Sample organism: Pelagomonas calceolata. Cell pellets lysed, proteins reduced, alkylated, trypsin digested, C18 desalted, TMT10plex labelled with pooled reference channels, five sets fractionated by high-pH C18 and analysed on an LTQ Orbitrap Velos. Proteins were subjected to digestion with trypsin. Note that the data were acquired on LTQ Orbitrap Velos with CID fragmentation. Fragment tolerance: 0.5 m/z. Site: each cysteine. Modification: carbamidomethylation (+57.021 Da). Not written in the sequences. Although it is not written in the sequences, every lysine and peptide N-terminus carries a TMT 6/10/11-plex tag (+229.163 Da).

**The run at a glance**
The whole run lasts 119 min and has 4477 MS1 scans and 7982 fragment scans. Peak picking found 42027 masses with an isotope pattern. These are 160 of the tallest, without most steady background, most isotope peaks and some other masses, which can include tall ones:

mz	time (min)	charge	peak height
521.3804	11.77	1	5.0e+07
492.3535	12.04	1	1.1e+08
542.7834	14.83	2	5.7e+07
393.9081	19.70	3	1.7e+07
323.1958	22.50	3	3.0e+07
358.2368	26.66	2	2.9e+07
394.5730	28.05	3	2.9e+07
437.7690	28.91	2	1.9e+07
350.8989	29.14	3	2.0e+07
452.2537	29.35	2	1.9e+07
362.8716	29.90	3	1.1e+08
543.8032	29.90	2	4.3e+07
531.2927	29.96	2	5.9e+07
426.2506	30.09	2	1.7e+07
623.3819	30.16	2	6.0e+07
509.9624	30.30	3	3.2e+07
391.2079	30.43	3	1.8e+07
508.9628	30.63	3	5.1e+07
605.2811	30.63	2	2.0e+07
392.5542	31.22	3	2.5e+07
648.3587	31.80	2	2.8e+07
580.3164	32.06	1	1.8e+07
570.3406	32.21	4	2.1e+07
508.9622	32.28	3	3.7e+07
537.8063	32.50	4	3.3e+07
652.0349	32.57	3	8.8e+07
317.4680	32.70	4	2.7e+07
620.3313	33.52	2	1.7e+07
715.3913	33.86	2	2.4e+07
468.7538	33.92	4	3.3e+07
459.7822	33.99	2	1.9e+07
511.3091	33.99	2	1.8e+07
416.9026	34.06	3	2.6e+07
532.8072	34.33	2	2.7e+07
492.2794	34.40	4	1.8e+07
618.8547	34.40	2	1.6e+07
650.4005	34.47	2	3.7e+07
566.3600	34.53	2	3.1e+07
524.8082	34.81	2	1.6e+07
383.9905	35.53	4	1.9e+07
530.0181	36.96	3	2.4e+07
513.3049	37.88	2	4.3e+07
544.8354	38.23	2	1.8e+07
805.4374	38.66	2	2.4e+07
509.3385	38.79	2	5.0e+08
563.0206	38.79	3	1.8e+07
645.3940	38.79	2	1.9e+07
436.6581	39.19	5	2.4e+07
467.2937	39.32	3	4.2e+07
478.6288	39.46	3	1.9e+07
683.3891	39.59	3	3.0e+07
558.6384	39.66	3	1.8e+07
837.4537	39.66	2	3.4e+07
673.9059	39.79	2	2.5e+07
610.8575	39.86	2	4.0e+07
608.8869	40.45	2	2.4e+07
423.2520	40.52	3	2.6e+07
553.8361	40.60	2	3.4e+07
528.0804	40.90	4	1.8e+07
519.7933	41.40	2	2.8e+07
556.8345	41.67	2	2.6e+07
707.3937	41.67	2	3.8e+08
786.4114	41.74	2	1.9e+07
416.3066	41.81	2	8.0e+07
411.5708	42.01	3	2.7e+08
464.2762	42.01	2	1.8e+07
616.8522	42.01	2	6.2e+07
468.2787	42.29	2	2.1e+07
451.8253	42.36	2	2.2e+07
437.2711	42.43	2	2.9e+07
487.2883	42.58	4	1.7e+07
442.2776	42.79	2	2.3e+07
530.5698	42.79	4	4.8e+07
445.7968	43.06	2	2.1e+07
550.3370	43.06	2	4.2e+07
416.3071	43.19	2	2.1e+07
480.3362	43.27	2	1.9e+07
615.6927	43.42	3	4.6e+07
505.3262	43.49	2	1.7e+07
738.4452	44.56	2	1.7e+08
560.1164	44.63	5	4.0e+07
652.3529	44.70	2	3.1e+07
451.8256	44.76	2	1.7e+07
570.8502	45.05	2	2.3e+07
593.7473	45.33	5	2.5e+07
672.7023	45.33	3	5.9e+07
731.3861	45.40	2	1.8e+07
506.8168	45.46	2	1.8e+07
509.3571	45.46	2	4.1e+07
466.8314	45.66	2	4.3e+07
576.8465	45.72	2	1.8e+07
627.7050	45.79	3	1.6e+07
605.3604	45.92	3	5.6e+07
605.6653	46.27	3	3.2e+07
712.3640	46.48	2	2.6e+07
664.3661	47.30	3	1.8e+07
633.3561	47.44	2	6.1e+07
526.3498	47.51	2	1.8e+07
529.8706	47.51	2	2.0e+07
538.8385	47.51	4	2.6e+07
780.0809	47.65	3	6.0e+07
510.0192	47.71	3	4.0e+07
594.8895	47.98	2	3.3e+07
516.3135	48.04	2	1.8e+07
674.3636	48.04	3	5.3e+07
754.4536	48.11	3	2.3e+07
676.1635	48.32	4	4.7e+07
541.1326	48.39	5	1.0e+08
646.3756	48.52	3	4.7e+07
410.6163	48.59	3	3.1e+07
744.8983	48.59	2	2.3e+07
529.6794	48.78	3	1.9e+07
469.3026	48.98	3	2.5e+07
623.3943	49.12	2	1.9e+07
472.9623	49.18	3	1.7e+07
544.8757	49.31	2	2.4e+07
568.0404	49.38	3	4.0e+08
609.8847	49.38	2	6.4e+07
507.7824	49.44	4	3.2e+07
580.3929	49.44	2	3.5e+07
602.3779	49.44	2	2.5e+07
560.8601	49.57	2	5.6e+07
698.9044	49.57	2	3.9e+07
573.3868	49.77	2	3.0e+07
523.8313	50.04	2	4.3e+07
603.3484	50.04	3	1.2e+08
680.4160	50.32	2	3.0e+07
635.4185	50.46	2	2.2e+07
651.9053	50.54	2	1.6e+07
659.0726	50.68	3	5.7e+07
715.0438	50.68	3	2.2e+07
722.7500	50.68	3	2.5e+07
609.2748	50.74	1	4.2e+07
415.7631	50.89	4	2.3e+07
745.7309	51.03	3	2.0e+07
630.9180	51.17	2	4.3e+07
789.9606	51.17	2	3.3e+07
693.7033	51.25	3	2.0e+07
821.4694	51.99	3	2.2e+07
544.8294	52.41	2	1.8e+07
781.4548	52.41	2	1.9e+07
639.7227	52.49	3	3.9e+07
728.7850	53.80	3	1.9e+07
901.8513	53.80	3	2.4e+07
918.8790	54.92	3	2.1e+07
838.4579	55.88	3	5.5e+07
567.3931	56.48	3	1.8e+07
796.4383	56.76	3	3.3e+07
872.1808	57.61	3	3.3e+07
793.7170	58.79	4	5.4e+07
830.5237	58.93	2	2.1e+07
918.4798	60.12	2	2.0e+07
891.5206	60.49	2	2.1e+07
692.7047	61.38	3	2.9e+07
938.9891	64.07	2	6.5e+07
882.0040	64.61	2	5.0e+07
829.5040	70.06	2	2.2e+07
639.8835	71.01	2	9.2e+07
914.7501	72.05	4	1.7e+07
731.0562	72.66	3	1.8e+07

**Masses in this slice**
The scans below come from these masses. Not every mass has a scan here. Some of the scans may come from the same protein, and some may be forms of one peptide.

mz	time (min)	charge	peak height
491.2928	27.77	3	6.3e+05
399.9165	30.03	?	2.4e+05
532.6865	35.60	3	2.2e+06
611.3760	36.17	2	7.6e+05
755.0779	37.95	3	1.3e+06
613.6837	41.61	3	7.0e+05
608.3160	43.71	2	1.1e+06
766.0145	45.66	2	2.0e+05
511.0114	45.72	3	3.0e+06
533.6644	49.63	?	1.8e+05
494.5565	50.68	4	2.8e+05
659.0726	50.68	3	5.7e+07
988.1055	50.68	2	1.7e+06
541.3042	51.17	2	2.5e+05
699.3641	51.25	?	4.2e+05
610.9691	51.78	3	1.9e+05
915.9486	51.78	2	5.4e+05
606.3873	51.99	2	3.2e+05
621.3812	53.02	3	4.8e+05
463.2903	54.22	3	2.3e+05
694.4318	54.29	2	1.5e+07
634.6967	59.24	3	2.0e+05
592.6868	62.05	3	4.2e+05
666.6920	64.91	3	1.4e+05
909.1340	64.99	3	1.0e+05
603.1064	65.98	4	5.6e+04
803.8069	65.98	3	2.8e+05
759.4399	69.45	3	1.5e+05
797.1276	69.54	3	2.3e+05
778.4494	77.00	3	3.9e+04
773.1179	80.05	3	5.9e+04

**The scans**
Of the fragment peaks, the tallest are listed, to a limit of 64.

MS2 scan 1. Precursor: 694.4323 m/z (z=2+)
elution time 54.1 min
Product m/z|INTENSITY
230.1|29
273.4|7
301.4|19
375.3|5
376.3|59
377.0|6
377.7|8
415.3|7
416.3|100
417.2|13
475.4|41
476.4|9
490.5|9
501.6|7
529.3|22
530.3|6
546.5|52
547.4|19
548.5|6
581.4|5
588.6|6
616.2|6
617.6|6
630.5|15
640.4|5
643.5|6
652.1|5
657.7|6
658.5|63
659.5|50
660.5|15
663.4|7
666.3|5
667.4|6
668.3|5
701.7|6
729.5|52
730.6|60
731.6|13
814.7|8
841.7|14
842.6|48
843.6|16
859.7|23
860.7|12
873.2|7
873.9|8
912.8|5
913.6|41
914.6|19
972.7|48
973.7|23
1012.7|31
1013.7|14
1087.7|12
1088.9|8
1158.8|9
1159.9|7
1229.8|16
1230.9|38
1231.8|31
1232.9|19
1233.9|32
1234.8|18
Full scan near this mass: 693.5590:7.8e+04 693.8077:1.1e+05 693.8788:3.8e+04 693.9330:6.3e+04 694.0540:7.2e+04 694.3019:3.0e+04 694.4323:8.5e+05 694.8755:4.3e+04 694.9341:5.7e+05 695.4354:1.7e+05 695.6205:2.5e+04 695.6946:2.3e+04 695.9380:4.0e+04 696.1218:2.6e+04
What each peak is: y1 +K 376.3, y2 +V 475.4, y3 +A 546.5, y4 +L 659.5, y5 +A 730.6, y6 +E 859.7, y7 +L 972.7, y8 +D 1087.7, b1 +A 301.4, b2 +D 416.3, b3 +L 529.3, b4 +E 658.5, b5 +A 729.5, b6 +L 842.6, b7 +A 913.6, b8 +V 1012.7, y6-H2O 841.7, b4-H2O 640.4, a1 273.4, a4 630.5, b2+i 417.2, y2+i 476.4, b3+i 530.3, y3+i 547.4, y4+i 660.5, y5+i 731.6, b6+i 843.6, y6+i 860.7, b7+i 914.6, y7+i 973.7, b8+i 1013.7, y8+i 1088.9
Suggested sequence: ADLEALAVK
Confidence: secure, 99%
Not ruled out: none
Source protein: Uncharacterized protein (PECAL_2P11470, A0A8J2SAA3)

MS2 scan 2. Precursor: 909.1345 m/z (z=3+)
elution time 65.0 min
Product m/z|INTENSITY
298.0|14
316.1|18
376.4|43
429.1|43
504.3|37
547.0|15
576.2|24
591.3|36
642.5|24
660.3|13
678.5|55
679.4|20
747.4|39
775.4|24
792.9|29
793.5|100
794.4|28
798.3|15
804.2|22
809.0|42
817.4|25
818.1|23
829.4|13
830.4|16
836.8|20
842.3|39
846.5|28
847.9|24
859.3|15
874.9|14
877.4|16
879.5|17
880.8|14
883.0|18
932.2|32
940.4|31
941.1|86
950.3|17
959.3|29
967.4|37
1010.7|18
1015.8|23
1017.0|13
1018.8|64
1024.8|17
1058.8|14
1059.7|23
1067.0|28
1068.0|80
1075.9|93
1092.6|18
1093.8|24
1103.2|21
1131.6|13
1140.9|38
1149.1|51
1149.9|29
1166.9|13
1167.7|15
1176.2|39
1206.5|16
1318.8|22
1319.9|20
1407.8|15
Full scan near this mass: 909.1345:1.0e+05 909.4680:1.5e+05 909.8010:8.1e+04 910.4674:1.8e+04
What each peak is: -
Suggested sequence: none found

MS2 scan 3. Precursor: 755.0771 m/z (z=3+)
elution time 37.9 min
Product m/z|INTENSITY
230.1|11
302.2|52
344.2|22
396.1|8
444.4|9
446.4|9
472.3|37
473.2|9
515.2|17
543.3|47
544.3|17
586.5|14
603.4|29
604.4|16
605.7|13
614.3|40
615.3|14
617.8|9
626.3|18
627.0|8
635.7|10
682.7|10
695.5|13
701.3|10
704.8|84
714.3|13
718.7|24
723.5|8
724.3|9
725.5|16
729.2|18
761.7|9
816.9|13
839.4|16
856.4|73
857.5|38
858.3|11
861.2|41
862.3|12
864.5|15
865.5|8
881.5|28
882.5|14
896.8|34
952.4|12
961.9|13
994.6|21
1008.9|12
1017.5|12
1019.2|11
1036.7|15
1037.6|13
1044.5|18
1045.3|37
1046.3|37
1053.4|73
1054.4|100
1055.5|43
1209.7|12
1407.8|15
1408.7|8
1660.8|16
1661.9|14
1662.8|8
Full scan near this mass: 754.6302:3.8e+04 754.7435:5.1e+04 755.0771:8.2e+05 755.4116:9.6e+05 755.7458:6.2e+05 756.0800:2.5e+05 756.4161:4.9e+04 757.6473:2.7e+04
What each peak is: y3 +AKR 603.4, y3^2 302.2, y5 +YD 881.5, y6 +I 994.6, y8 +NT 1209.7, y8^2 605.7, y10 +PT 1407.8, y10^2 704.8, y11^2 +N 761.7, y13^2 +AQ 861.2, y14^2 +A 896.8, b1 +N 344.2, b2 +Q 472.3, b3 +A 543.3, b4 +A 614.3, b6 +QN 856.4, b8 +PT 1054.4, b10^2 +NT 635.7, b13 +IYD 1660.8, b15^2 +AK 1045.3, y5-NH3 864.5, y10-H2O^2 695.5, b5-H2O 724.3, b5-NH3 725.5, b6-NH3 839.4, b10-H2O^2 626.3, b2+i 473.2, b3+i 544.3, b4+i 615.3, b6+i 857.5, y5-NH3+i 865.5, y5+i 882.5, b8+i 1055.5, y10+i 1408.7, b13+i 1661.9
Suggested sequence: NQAAQNPTNTIYDAKR
Confidence: secure, 99%
Not ruled out: none
Source protein: Heat shock protein 70 (PCAL00307_LOCUS4927, A0A7S3ZP57)

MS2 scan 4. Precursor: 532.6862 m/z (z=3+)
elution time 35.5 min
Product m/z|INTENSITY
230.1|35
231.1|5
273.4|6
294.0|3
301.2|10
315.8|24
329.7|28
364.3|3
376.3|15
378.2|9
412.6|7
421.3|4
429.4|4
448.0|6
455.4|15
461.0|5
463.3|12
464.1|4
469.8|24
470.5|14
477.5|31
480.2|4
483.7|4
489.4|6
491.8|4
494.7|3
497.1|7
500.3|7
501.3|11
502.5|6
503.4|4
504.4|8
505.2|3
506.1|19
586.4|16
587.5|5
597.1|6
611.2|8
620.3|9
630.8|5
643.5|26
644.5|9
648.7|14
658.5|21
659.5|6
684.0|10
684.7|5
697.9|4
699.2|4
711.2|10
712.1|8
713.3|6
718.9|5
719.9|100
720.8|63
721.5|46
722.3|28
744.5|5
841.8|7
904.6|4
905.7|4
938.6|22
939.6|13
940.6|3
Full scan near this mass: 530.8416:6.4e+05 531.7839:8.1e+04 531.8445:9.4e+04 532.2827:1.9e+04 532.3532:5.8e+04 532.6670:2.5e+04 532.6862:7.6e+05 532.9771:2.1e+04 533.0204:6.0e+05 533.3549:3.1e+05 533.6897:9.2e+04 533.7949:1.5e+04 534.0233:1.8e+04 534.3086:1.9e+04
What each peak is: y1 +K 376.3, y2 +L 489.4, y3 +P 586.4, y4 +G 643.5, y5 +T 744.5, y6^2 +P 421.3, y7 +P 938.6, y7^2 469.8, y8^2 +K 648.7, b1 +A 301.2, b2 +K 658.5, b2^2 329.7, b3^2 +P 378.2, b5^2 +PT 477.5, b6^2 +G 506.1, y3+i 587.5, y4+i 644.5, b2+i 659.5, y7+i 939.6
Suggested sequence: AKPPTGPLK
Confidence: secure, 99%
Not ruled out: none
Source protein: NAD(P)-binding domain-containing protein (PCAL00307_LOCUS2133, A0A7S3ZL91)

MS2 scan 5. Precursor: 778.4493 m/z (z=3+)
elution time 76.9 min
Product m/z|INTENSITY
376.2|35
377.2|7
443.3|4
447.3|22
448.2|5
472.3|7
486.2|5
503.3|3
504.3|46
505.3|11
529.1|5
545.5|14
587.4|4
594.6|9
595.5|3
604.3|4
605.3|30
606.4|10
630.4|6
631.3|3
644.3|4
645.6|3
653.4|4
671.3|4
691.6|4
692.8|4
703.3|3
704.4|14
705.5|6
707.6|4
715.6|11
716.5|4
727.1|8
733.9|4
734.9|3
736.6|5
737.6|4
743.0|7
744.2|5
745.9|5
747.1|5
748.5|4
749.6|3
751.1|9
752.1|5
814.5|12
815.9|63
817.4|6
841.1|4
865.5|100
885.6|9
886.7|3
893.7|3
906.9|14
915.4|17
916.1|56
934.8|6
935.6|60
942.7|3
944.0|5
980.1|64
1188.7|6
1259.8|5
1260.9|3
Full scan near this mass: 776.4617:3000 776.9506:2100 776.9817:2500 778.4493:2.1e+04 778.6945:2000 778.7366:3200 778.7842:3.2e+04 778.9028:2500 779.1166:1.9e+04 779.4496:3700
What each peak is: y1 +K 376.2, y2 +A 447.3, y3 +G 504.3, y4 +T 605.3, y5 +V 704.4, y6 +L 817.4, b4 644.3, b5 +A 715.6, b6 +V 814.5, b7 +A 885.6, b8 +G 942.7, b9^2 +M[+15.9949] 545.5, b10 +V 1188.7, b10^2 594.6, b11^2 +A 630.4, b14^2 +QEL 815.9, b15^2 +V 865.5, b16^2 +T 915.4, b17^2 +G 944.0, y4-H2O 587.4, a3 503.3, b16-H2O^2 or b16-NH3^2 906.9, y1+i 377.2, y2+i 448.2, y3+i 505.3, y4+i 606.4, y5+i 705.5, b5+i 716.5, b7+i 886.7
Suggested sequence: VAMIAVAGM[+15.9949]VAQELVTGAK
Confidence: secure, 99%
Not ruled out: none
Source protein: Plastid light harvesting protein (PECAL_2P03570, A0A8J2WT76)

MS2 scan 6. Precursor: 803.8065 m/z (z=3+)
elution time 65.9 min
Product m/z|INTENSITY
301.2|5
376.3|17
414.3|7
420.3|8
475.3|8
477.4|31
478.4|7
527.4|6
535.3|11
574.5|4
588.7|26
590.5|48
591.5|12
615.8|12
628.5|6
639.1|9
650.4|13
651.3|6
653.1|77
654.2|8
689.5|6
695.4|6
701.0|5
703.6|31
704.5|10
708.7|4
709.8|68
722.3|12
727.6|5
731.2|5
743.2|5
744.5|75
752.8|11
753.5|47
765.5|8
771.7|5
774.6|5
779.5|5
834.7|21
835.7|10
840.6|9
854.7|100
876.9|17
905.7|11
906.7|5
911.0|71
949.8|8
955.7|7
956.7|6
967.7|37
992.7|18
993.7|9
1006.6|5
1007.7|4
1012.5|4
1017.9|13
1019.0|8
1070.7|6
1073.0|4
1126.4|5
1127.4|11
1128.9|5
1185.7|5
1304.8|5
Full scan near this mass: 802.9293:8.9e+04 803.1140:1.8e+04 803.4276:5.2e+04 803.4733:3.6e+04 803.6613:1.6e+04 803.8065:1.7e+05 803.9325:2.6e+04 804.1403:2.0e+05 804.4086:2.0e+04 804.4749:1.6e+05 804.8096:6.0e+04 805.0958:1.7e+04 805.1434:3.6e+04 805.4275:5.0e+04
What each peak is: y1 +K 376.3, y2 +T 477.4, y3 +L 590.5, y4 +I 703.6, y6 +AM 905.7, y7 +S 992.7, y11^2 731.2, y12^2 +S 774.6, b4 949.8, b4^2 475.3, b6^2 +PE 588.7, b7 +E 1304.8, b7^2 653.1, b8^2 +I 709.8, b9^2 +S 752.8, b14^2 1017.9, y11-H2O^2 722.3, y12-H2O^2 765.5, b10-H2O^2 779.5, y5 or a3 834.7, y2+i 478.4, y3+i 591.5, y4+i 704.5, y6+i 906.7, y7+i 993.7
Suggested sequence: KQFSPEEISAMILTK
Confidence: secure, 99%
Not ruled out: none
Source protein: Heat shock protein 70 (PCAL00307_LOCUS4927, A0A7S3ZP57)

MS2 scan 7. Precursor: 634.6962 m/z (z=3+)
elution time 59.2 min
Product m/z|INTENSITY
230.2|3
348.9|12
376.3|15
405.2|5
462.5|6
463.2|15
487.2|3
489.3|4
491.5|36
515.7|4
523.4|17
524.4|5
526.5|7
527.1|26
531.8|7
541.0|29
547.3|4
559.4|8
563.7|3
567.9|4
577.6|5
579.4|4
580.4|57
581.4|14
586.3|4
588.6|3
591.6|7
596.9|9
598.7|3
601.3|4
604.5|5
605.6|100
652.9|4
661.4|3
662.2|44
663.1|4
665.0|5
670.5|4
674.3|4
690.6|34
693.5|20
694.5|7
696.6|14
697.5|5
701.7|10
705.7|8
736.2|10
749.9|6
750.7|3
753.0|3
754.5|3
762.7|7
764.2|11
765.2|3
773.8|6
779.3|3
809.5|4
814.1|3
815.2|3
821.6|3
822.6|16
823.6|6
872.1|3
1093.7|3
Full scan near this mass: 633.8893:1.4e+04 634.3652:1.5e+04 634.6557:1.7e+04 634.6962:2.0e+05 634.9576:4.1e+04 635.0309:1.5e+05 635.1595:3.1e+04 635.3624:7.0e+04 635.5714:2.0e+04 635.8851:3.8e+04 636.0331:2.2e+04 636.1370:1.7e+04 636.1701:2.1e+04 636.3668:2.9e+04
What each peak is: y1 +K 376.3, y2 +F 523.4, y3 +G 580.4, y4 +L 693.5, y5 +E 822.6, y8 +DGV 1093.7, b3 +DTI 559.4, b4 +H 696.6, b4^2 348.9, b5 +I 809.5, b6^2 +D 463.2, b7^2 +G 491.5, b8^2 +V 541.0, b9^2 +E 605.6, b10^2 +L 662.2, b11^2 +G 690.6, b12^2 +F 764.2, y2+i 524.4, y3+i 581.4, y4+i 694.5, b4+i 697.5, y5+i 823.6
Suggested sequence: DTIHIDGVELGFK
Confidence: secure, 99%
Not ruled out: none
Source protein: EF-hand domain-containing protein (PECAL_1P16770, A0A8J2SCW7)

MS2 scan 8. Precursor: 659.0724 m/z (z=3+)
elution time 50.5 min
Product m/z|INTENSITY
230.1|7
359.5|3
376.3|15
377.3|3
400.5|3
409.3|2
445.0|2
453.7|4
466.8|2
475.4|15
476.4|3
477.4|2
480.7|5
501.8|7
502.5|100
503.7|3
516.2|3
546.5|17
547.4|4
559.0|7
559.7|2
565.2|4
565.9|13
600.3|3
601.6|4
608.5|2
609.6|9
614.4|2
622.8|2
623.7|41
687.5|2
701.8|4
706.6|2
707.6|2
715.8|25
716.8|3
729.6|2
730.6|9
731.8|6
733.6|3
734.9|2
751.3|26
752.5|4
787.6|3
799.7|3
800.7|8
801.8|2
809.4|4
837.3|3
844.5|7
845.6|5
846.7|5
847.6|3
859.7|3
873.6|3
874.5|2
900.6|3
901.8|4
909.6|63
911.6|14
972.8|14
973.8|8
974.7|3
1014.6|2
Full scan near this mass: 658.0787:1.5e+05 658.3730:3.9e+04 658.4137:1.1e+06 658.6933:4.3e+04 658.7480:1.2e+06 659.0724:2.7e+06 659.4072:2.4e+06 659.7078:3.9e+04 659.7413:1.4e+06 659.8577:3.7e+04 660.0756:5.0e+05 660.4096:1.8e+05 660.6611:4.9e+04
Compared with scan 1, this peptide measures about 587.35 Da heavier. Recurring here: scan 1's y1, y2, y3, y5, y6 and y7.
What each peak is: y1 +K 376.3, y2 +V 475.4, y3 +A 546.5, y5 +AL 730.6, y6 +E 859.7, y7 +L 972.8, b3^2 +ETK 409.3, b5^2 +AD 502.5, b6^2 +L 559.0, b7^2 +E 623.7, b9^2 +AL 715.8, b10^2 +A 751.3, y1+i 377.3, y2+i 476.4, y3+i 547.4, y7+i 973.8
Suggested sequence: ETKADLEALAVK
Confidence: secure, 99%
Not ruled out: none
Source protein: Uncharacterized protein (PECAL_2P11470, A0A8J2SAA3)

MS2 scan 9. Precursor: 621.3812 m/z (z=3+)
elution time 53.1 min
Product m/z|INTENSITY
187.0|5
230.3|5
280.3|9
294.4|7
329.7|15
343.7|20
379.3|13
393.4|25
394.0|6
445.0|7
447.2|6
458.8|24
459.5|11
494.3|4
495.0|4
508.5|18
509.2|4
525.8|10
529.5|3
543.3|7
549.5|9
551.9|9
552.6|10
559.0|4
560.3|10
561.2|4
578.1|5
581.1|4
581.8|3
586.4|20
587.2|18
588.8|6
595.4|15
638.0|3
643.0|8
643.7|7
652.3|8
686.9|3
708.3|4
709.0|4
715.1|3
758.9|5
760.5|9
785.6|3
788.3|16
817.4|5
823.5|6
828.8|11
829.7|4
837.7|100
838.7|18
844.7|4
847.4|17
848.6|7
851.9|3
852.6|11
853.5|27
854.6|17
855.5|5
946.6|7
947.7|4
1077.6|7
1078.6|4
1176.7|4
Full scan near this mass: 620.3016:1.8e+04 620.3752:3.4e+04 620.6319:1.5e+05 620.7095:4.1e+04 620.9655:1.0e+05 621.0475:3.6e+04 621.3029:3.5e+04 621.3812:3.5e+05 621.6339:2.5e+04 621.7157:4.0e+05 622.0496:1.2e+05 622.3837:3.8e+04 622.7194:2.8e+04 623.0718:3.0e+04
What each peak is: y4 447.2, y5 +L 560.3, y7 +SI 760.5, y8 +S 847.4, y9 +V 946.6, y10 +M 1077.6, y11 +V 1176.7, y11^2 588.8, b1^2 +K 294.4, b2^2 +V 343.7, b3 +V 785.6, b3^2 393.4, b4^2 +M 458.8, b5^2 +V 508.5, b6^2 +S 551.9, b7^2 +S 595.4, b10^2 +ILT 758.9, b12^2 +NG 844.7, b7-H2O^2 586.4, b8-H2O^2 643.0, y5+i 561.2, y8+i 848.6, y9+i 947.7, y10+i 1078.6
Suggested sequence: KVVMVSSILTNGR
Confidence: secure, 99%
Not ruled out: none
Source protein: NAD(P)-binding domain-containing protein (PCAL00307_LOCUS2133, A0A7S3ZL91)

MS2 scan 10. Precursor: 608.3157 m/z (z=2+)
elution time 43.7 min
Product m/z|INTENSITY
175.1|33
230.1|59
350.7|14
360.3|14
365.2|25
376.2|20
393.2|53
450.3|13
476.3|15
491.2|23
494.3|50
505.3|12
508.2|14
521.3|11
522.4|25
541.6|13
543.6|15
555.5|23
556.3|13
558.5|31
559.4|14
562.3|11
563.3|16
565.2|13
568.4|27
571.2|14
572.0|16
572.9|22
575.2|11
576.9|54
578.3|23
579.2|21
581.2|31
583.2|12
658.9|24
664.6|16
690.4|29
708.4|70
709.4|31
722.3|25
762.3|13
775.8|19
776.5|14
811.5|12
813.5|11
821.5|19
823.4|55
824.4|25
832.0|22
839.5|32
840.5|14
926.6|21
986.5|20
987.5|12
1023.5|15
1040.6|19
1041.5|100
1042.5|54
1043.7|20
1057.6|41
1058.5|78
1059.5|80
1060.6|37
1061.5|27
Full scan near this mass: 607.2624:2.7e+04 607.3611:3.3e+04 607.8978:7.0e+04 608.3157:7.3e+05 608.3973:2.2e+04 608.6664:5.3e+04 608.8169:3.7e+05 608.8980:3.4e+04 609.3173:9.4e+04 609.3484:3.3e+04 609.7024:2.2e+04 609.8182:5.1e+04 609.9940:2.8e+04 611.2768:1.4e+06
What each peak is: y1 +R 175.1, y4 +MSD 508.2, y6 +LT 722.3, y7 +T 823.4, b1 +Y 393.2, b2 +T 494.3, b4 +LT 708.4, b5 +M 839.5, b6 +S 926.6, b7 +D 1041.5, y4-NH3 491.2, b2-H2O 476.3, b4-H2O 690.4, b5-H2O 821.5, b7-H2O 1023.5, a1 365.2, a5 811.5, b4+i 709.4, y7+i 824.4, b5+i 840.5, b7+i 1042.5
Suggested sequence: YTLTMSDR
Confidence: secure, 99%
Not ruled out: none
Source protein: (d)CMP kinase (PECAL_3P05860, A0A8J2WW18)

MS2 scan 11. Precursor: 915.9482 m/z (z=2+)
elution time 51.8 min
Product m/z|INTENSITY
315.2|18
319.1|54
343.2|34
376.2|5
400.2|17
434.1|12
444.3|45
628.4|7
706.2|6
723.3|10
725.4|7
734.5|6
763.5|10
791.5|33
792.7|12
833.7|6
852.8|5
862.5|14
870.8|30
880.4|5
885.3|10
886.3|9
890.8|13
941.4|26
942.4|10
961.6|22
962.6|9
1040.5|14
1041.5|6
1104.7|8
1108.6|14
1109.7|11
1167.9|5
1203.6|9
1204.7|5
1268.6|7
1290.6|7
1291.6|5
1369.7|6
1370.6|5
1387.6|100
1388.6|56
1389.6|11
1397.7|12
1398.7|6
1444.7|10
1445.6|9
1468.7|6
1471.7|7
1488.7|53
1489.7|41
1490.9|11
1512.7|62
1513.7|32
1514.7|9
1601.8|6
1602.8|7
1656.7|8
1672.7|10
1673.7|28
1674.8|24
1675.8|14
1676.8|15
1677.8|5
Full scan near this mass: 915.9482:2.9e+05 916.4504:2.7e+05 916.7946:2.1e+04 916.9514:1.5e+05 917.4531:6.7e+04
What each peak is: y3 +GSR 319.1, y4 +D 434.1, y6 +CE 723.3, y8 +AF 941.4, y9 +V 1040.5, y10 +Y 1203.6, y11 +S 1290.6, y12 +P 1387.6, y13 +T 1488.7, b1 +I 343.2, b2 +T 444.3, b4 +PS 628.4, b5 +Y 791.5, b7 +VA 961.6, b8 +F 1108.6, b9 +C 1268.6, b10 +E 1397.7, b11 +D 1512.7, b13 +GS 1656.7, y6-NH3 706.2, y12-H2O 1369.7, y13-NH3 1471.7, a1 315.2, a5 763.5, a6 862.5, b5+i 792.7, y8+i 942.4, b7+i 962.6, y9+i 1041.5, b8+i 1109.7, y10+i 1204.7, y11+i 1291.6, y12+i 1388.6, b10+i 1398.7, y13+i 1489.7, b11+i 1513.7
Suggested sequence: ITPSYVAFCEDGSR
Confidence: secure, 99%
Not ruled out: none
Source protein: Heat shock protein 70 (PCAL00307_LOCUS4927, A0A7S3ZP57)

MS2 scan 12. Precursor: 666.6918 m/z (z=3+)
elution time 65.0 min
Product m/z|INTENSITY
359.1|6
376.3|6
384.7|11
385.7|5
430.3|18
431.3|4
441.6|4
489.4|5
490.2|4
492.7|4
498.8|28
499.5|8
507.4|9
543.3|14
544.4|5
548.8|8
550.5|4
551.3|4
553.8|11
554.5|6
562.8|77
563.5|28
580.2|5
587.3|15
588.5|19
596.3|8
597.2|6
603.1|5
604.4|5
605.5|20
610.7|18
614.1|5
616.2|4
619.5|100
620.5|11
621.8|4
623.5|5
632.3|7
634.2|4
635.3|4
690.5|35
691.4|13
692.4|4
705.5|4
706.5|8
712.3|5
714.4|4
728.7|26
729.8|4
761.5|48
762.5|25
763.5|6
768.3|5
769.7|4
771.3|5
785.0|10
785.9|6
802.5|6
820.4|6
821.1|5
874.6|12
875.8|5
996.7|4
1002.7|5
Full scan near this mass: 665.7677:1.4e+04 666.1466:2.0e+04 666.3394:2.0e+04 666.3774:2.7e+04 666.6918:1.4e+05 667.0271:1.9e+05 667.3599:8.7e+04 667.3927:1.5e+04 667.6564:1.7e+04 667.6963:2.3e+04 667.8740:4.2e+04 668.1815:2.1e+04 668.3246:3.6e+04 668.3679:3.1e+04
What each peak is: y4 430.3, y5 +L 543.3, y6 +F 690.5, y7 +A 761.5, y8 +L 874.6, y9 +Q 1002.7, b3 +NHD 596.3, b5^2 +GD 384.7, b7^2 +LD 498.8, b8^2 +Q 562.8, b9^2 +L 619.5, b11^2 +AF 728.7, b12^2 +L 785.0, b13^2 +A 820.4, b4-H2O 635.3, b8-H2O^2 553.8, y4+i 431.3, y5+i 544.4, y6+i 691.4, y7+i 762.5, y8+i 875.8
Suggested sequence: NHDGDLDQLAFLAALR
Confidence: secure, 99%
Not ruled out: none
Source protein: DNA replication licensing factor MCM4 (PECAL_2P31040, A0A8J2SML9)

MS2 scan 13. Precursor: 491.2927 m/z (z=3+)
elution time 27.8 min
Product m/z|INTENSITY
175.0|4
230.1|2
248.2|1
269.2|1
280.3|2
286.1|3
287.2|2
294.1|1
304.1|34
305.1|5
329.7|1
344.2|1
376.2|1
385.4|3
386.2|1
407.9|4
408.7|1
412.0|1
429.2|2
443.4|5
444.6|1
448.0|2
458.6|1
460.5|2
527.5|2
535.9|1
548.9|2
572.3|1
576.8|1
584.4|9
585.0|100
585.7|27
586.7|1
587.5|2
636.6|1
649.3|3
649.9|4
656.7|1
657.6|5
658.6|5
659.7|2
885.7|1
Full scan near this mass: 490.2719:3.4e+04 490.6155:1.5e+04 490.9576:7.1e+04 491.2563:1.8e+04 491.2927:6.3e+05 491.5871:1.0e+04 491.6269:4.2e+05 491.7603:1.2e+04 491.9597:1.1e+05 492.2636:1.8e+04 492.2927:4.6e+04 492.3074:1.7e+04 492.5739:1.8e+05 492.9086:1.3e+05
What each peak is: y1 +R 175.0, y2 +E 304.1, b3^2 +KVQ 407.9, b6^2 +APA 527.5, b7^2 +D 585.0, b8^2 +E 649.3, y2-H2O 286.1
Suggested sequence: KVQAPADER
Confidence: secure, 98%
Not ruled out: none
Source protein: DNA replication licensing factor MCM4 (PECAL_2P31040, A0A8J2SML9)

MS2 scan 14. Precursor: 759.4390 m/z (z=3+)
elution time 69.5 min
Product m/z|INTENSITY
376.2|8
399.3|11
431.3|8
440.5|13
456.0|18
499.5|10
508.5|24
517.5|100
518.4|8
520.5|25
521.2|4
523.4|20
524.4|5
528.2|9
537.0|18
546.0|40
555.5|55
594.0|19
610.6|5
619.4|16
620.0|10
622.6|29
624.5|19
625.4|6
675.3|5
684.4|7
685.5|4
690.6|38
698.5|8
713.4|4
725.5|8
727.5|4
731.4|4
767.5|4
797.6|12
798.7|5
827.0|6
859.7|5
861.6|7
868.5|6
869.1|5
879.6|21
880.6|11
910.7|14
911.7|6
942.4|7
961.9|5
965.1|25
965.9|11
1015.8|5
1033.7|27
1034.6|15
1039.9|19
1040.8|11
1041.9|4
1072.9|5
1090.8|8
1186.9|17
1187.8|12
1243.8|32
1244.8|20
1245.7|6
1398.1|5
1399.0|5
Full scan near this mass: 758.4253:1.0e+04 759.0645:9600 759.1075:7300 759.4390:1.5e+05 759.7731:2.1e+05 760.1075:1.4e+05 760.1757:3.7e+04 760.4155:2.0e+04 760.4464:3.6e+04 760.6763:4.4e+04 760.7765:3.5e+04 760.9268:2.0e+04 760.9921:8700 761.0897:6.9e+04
What each peak is: y1 +K 376.2, y2 +F 523.4, y3 +T 624.5, y4 +T 725.5, y6 +PG 879.6, y6^2 440.5, y8 +PG 1033.7, y8^2 517.5, y9^2 +G 546.0, y10^2 +F 619.4, b5 698.5, b6 +V 797.6, b7 +I 910.7, b7^2 456.0, b8 +E 1039.9, b8^2 520.5, b9 +F 1186.9, b9^2 594.0, b10 +G 1243.8, b10^2 622.6, b15^2 827.0, y6-H2O 861.6, y9-H2O^2 537.0, b12-H2O^2 690.6, b14-H2O^2 767.5, y2+i 524.4, y3+i 625.4, b6+i 798.7, y6+i 880.6, b7+i 911.7, y8+i 1034.6, b8+i 1040.8, b9+i 1187.8, b10+i 1244.8
Suggested sequence: LAGLNVIEFGPGPGTTFK
Confidence: secure, 99%
Not ruled out: none
Source protein: Methyltransferase type 11 domain-containing protein (PCAL00307_LOCUS15744, A0A7S4EAK1)

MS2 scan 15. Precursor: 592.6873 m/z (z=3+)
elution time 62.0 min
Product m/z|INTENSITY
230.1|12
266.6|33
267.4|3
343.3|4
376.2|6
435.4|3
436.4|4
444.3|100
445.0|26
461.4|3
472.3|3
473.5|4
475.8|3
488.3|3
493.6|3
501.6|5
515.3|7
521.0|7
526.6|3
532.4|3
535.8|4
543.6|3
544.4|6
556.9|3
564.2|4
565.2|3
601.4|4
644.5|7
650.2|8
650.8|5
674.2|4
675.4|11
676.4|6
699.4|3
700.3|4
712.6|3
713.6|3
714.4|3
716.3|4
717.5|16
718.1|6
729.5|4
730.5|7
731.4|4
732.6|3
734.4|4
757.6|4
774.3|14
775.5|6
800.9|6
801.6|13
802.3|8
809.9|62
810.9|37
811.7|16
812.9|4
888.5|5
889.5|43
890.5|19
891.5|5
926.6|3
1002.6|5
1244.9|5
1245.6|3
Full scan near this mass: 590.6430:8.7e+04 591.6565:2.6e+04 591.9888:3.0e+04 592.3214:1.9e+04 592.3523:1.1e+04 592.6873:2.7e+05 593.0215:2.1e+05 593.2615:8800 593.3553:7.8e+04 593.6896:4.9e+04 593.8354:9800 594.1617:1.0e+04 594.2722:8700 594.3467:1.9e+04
What each peak is: y2 +KR 532.4, y2^2 266.6, y5^2 +LLE 444.3, y10^2 717.5, b1 +L 343.3, b3 +SN 544.4, b4 +M 675.4, b6 +VD 889.5, b9 +LLE 1244.9, b10^2 +K 801.6, y3-NH3 644.5, b5 or y4 774.3, b4+i 676.4, b6+i 890.5
Suggested sequence: LSNMVDLLEKR
Confidence: secure, 99%
Not ruled out: none
Source protein: Phosphoglycerate mutase (2,3-diphosphoglycerate-dependent) (PCAL00307_LOCUS11090, A0A7S4E869)

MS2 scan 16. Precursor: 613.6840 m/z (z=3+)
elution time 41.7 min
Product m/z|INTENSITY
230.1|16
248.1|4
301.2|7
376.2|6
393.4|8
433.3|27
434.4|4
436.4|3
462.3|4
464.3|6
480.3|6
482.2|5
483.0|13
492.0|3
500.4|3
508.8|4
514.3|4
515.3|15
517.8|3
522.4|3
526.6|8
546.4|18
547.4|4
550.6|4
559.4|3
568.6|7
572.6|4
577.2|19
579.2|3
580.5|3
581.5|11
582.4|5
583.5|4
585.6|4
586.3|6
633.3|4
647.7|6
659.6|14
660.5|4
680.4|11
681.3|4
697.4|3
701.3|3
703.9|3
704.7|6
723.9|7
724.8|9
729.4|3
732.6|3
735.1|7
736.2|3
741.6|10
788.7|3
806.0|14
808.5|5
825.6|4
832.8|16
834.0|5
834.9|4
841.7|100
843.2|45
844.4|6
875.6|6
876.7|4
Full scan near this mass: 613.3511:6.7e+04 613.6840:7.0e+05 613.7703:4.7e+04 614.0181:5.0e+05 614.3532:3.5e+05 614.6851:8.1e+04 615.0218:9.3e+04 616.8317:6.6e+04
What each peak is: y1 +K 376.2, y2 +G 433.3, y3 +L 546.4, y4 +L 659.6, y6 +SE 875.6, y8^2 +QR 580.5, b2 +YS 480.3, b5 +EAQ 808.5, b6^2 +R 483.0, b7^2 +S 526.6, b10^2 +ELL 703.9, b2-H2O 462.3, b4 or y10^2 680.4, y2+i 434.4, y3+i 547.4, y4+i 660.5, y6+i 876.7
Suggested sequence: YSEAQRSELLGK
Confidence: secure, 99%
Not ruled out: none
Source protein: Uncharacterized protein (PCAL00307_LOCUS8946, A0A7S3ZTL8)

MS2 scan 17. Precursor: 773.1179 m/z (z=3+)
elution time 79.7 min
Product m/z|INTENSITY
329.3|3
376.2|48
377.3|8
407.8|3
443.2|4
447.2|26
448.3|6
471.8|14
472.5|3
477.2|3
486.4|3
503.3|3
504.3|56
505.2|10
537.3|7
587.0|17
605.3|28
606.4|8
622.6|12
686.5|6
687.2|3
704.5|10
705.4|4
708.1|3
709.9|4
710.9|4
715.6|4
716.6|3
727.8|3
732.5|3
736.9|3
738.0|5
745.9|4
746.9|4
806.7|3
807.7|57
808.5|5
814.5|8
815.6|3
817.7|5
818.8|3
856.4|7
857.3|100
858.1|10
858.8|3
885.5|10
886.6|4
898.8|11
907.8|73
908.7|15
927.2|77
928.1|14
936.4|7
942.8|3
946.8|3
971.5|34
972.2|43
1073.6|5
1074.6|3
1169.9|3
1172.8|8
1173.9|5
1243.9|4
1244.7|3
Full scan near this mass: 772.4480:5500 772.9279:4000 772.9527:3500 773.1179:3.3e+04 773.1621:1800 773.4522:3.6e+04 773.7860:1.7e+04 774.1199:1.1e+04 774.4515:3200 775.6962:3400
Against scan 5, the neutral mass is about 15.99 Da lighter. Shared peaks include scan 5's b6, b7, y1, y2, y3, y4 and y5. Shifted by that mass, divided by the ion's charge: that scan's b9^2 to 537.3, b10^2 to 587.0, b11^2 to 622.6, b14^2 to 807.7, b15^2 to 857.3.
What each peak is: y1 +K 376.2, y2 +A 447.2, y3 +G 504.3, y4 +T 605.3, y5 +V 704.5, b1 +V 329.3, b6 814.5, b7 +A 885.5, b8^2 +G 471.8, b9 +M 1073.6, b9^2 537.3, b10^2 +V 587.0, b11^2 +A 622.6, b14^2 +QEL 807.7, b15^2 +V 857.3, b16^2 +T 907.8, b18^2 +GA 971.5, y3-H2O 486.4, b16-H2O^2 898.8, b17-H2O^2 927.2, a3 503.3, y1+i 377.3, y2+i 448.3, y3+i 505.2, y4+i 606.4, y5+i 705.4, b6+i 815.6, b7+i 886.6
Suggested sequence: VAMIAVAGMVAQELVTGAK
Confidence: secure, 99%
Not ruled out: none
Source protein: Plastid light harvesting protein (PECAL_2P03570, A0A8J2WT76)

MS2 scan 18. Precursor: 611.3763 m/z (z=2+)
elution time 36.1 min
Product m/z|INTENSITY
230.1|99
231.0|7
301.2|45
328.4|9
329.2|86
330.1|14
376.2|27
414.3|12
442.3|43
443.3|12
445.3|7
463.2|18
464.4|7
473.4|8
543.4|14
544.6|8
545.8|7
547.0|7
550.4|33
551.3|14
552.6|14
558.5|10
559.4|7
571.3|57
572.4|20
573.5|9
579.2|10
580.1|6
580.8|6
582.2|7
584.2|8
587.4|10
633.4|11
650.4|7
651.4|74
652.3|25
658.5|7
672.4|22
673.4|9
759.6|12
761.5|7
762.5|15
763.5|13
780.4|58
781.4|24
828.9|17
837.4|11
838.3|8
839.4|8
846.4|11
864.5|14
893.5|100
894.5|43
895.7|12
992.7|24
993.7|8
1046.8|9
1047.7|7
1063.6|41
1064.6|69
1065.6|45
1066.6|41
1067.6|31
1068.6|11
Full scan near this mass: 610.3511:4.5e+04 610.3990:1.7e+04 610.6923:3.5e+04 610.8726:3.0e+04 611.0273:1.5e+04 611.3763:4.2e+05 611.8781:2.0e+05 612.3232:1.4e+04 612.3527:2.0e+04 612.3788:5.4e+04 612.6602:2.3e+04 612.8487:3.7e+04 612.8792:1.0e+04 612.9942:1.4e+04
What each peak is: y1 +K 376.2, y2 +S 463.2, y3 +S 550.4, y4 +T 651.4, y5 +E 780.4, y6 +I 893.5, b1 +V 329.2, b2 +I 442.3, b3 +E 571.3, b4 +T 672.4, b6 +SS 846.4, y2-H2O 445.3, y4-H2O 633.4, a1 301.2, a2 414.3, a3 543.4, b2+i 443.3, y2+i 464.4, y3+i 551.3, b3+i 572.4, y4+i 652.3, b4+i 673.4, y5+i 781.4, y6+i 894.5
Suggested sequence: VIETSSK
Confidence: secure, 99%
Not ruled out: none
Source protein: Uncharacterized protein (PECAL_2P15670, A0A8J2WWE9)

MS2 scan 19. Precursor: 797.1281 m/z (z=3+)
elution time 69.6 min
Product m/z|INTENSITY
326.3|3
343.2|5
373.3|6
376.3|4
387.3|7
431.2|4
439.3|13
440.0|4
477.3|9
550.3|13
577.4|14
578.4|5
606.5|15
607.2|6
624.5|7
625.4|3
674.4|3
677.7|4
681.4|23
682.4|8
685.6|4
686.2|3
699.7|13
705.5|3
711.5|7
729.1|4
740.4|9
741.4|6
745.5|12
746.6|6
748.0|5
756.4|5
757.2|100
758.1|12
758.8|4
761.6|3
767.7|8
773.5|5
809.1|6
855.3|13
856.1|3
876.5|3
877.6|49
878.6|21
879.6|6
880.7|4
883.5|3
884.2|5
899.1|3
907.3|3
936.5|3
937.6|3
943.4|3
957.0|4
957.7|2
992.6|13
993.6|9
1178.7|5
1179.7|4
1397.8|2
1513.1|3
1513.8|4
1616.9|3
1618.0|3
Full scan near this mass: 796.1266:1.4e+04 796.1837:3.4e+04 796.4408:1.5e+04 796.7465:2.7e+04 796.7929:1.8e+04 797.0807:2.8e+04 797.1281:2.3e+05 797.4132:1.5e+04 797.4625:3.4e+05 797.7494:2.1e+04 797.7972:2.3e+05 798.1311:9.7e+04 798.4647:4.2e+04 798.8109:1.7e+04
What each peak is: y1 +K 376.3, y2 +T 477.3, y3 +F 624.5, y4 +G 681.4, y6 +PV 877.6, y6^2 439.3, y7 +D 992.6, y8 +W 1178.7, y12 1616.9, y12^2 809.1, b1 +I 343.2, b3 +PH 577.4, b4 +P 674.4, b5 +V 773.5, b5^2 387.3, b8^2 +PLD 550.3, b10 +LW 1397.8, b10^2 699.7, b11^2 +D 757.2, b13^2 +PV 855.3, b14^2 +G 883.5, b15^2 +F 957.0, b11-H2O^2 748.0, a5 745.5, b9^2 or y3-H2O 606.5, b3+i 578.4, y3+i 625.4, y4+i 682.4, y6+i 878.6, y7+i 993.6, y8+i 1179.7, y12+i 1618.0
Suggested sequence: IPHPVPLDLWDPVGFTK
Confidence: secure, 99%
Not ruled out: none
Source protein: Uncharacterized protein (PECAL_2P11470, A0A8J2SAA3)

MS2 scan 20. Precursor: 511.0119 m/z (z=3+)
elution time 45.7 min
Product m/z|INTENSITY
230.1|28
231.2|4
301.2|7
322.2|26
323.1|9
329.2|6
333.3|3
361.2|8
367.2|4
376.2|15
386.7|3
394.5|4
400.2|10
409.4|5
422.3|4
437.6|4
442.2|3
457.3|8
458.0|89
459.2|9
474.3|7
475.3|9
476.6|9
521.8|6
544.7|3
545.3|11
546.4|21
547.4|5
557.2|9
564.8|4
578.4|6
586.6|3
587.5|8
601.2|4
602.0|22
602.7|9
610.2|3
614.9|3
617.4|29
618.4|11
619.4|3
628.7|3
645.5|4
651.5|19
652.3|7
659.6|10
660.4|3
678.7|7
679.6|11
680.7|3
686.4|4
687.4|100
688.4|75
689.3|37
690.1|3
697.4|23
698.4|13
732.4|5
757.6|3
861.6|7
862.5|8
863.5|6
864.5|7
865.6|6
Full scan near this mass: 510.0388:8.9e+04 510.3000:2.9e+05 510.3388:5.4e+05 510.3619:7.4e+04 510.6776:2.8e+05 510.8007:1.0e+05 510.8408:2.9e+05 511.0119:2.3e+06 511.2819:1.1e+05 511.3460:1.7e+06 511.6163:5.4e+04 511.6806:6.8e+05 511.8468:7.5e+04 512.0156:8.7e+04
What each peak is: y1 +K 376.2, y3 +GL 546.4, y4 +A 617.4, y5 +D 732.4, y6^2 +K 545.3, y7^2 +L 602.0, b1 +V 329.2, b2 +L 442.2, b3^2 +K 400.2, b4^2 +D 458.0, b6^2 +AG 521.8, b7^2 +L 578.4, a1 301.2, y3+i 547.4, y4+i 618.4
Suggested sequence: VLKDAGLK
Confidence: secure, 99%
Not ruled out: none
Source protein: Heat shock protein 70 (PCAL00307_LOCUS4927, A0A7S3ZP57)

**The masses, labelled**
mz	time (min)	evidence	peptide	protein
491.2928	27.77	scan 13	KVQAPADER	DNA replication licensing factor MCM4 (A0A8J2SML9)
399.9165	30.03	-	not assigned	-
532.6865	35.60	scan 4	AKPPTGPLK	NAD(P)-binding domain-containing protein (A0A7S3ZL91)
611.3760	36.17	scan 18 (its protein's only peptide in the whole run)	VIETSSK	Uncharacterized protein (A0A8J2WWE9) (rests on one peptide)
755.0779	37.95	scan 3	NQAAQNPTNTIYDAKR	Heat shock protein 70 (A0A7S3ZP57)
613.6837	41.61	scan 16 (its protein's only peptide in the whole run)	YSEAQRSELLGK	Uncharacterized protein (A0A7S3ZTL8) (rests on one peptide)
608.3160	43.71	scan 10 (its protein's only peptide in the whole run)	YTLTMSDR	(d)CMP kinase (A0A8J2WW18) (rests on one peptide)
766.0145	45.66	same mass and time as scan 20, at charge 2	VLKDAGLK	Heat shock protein 70 (A0A7S3ZP57)
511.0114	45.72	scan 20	VLKDAGLK	Heat shock protein 70 (A0A7S3ZP57)
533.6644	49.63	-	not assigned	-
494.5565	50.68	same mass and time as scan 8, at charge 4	ETKADLEALAVK	Uncharacterized protein (A0A8J2SAA3)
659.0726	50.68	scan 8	ETKADLEALAVK	Uncharacterized protein (A0A8J2SAA3)
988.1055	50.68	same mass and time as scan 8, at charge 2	ETKADLEALAVK	Uncharacterized protein (A0A8J2SAA3)
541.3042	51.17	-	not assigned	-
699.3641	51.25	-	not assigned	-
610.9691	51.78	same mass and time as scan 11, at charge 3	ITPSYVAFCEDGSR	Heat shock protein 70 (A0A7S3ZP57)
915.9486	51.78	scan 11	ITPSYVAFCEDGSR	Heat shock protein 70 (A0A7S3ZP57)
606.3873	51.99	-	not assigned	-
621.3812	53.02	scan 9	KVVMVSSILTNGR	NAD(P)-binding domain-containing protein (A0A7S3ZL91)
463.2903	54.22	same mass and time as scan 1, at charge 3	ADLEALAVK	Uncharacterized protein (A0A8J2SAA3)
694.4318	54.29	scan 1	ADLEALAVK	Uncharacterized protein (A0A8J2SAA3)
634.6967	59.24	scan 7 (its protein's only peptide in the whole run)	DTIHIDGVELGFK	EF-hand domain-containing protein (A0A8J2SCW7) (rests on one peptide)
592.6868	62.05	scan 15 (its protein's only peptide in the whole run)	LSNMVDLLEKR	Phosphoglycerate mutase (2,3-diphosphoglycerate-dependent) (A0A7S4E869) (rests on one peptide)
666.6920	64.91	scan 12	NHDGDLDQLAFLAALR	DNA replication licensing factor MCM4 (A0A8J2SML9)
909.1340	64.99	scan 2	not assigned	-
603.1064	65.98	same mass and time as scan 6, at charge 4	KQFSPEEISAMILTK	Heat shock protein 70 (A0A7S3ZP57)
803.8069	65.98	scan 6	KQFSPEEISAMILTK	Heat shock protein 70 (A0A7S3ZP57)
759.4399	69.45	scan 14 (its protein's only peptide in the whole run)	LAGLNVIEFGPGPGTTFK	Methyltransferase type 11 domain-containing protein (A0A7S4EAK1) (rests on one peptide)
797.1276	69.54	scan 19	IPHPVPLDLWDPVGFTK	Uncharacterized protein (A0A8J2SAA3)
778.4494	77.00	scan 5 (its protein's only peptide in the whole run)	VAMIAVAGM[+15.9949]VAQELVTGAK	Plastid light harvesting protein (A0A8J2WT76) (rests on one peptide)
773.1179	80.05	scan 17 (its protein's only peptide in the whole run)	VAMIAVAGMVAQELVTGAK	Plastid light harvesting protein (A0A8J2WT76) (rests on one peptide)

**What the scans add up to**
- Scans 1, 8 and 19: 3 peptides of Uncharacterized protein (PECAL_2P11470, A0A8J2SAA3). These scans cover residues 109-120 and 248-264 of its 327 residues.
- Scans 3, 6, 11 and 20: 4 peptides of Heat shock protein 70 (PCAL00307_LOCUS4927, A0A7S3ZP57). These scans cover residues 79-92, 100-115, 155-169 and 366-373 of its 685 residues.
- Scans 4 and 9: 2 peptides of NAD(P)-binding domain-containing protein (PCAL00307_LOCUS2133, A0A7S3ZL91). These scans cover residues 178-190 and 237-245 of its 300 residues.
- Scans 12 and 13: 2 peptides of DNA replication licensing factor MCM4 (PECAL_2P31040, A0A8J2SML9). These scans cover residues 630-638 and 787-802 of its 822 residues.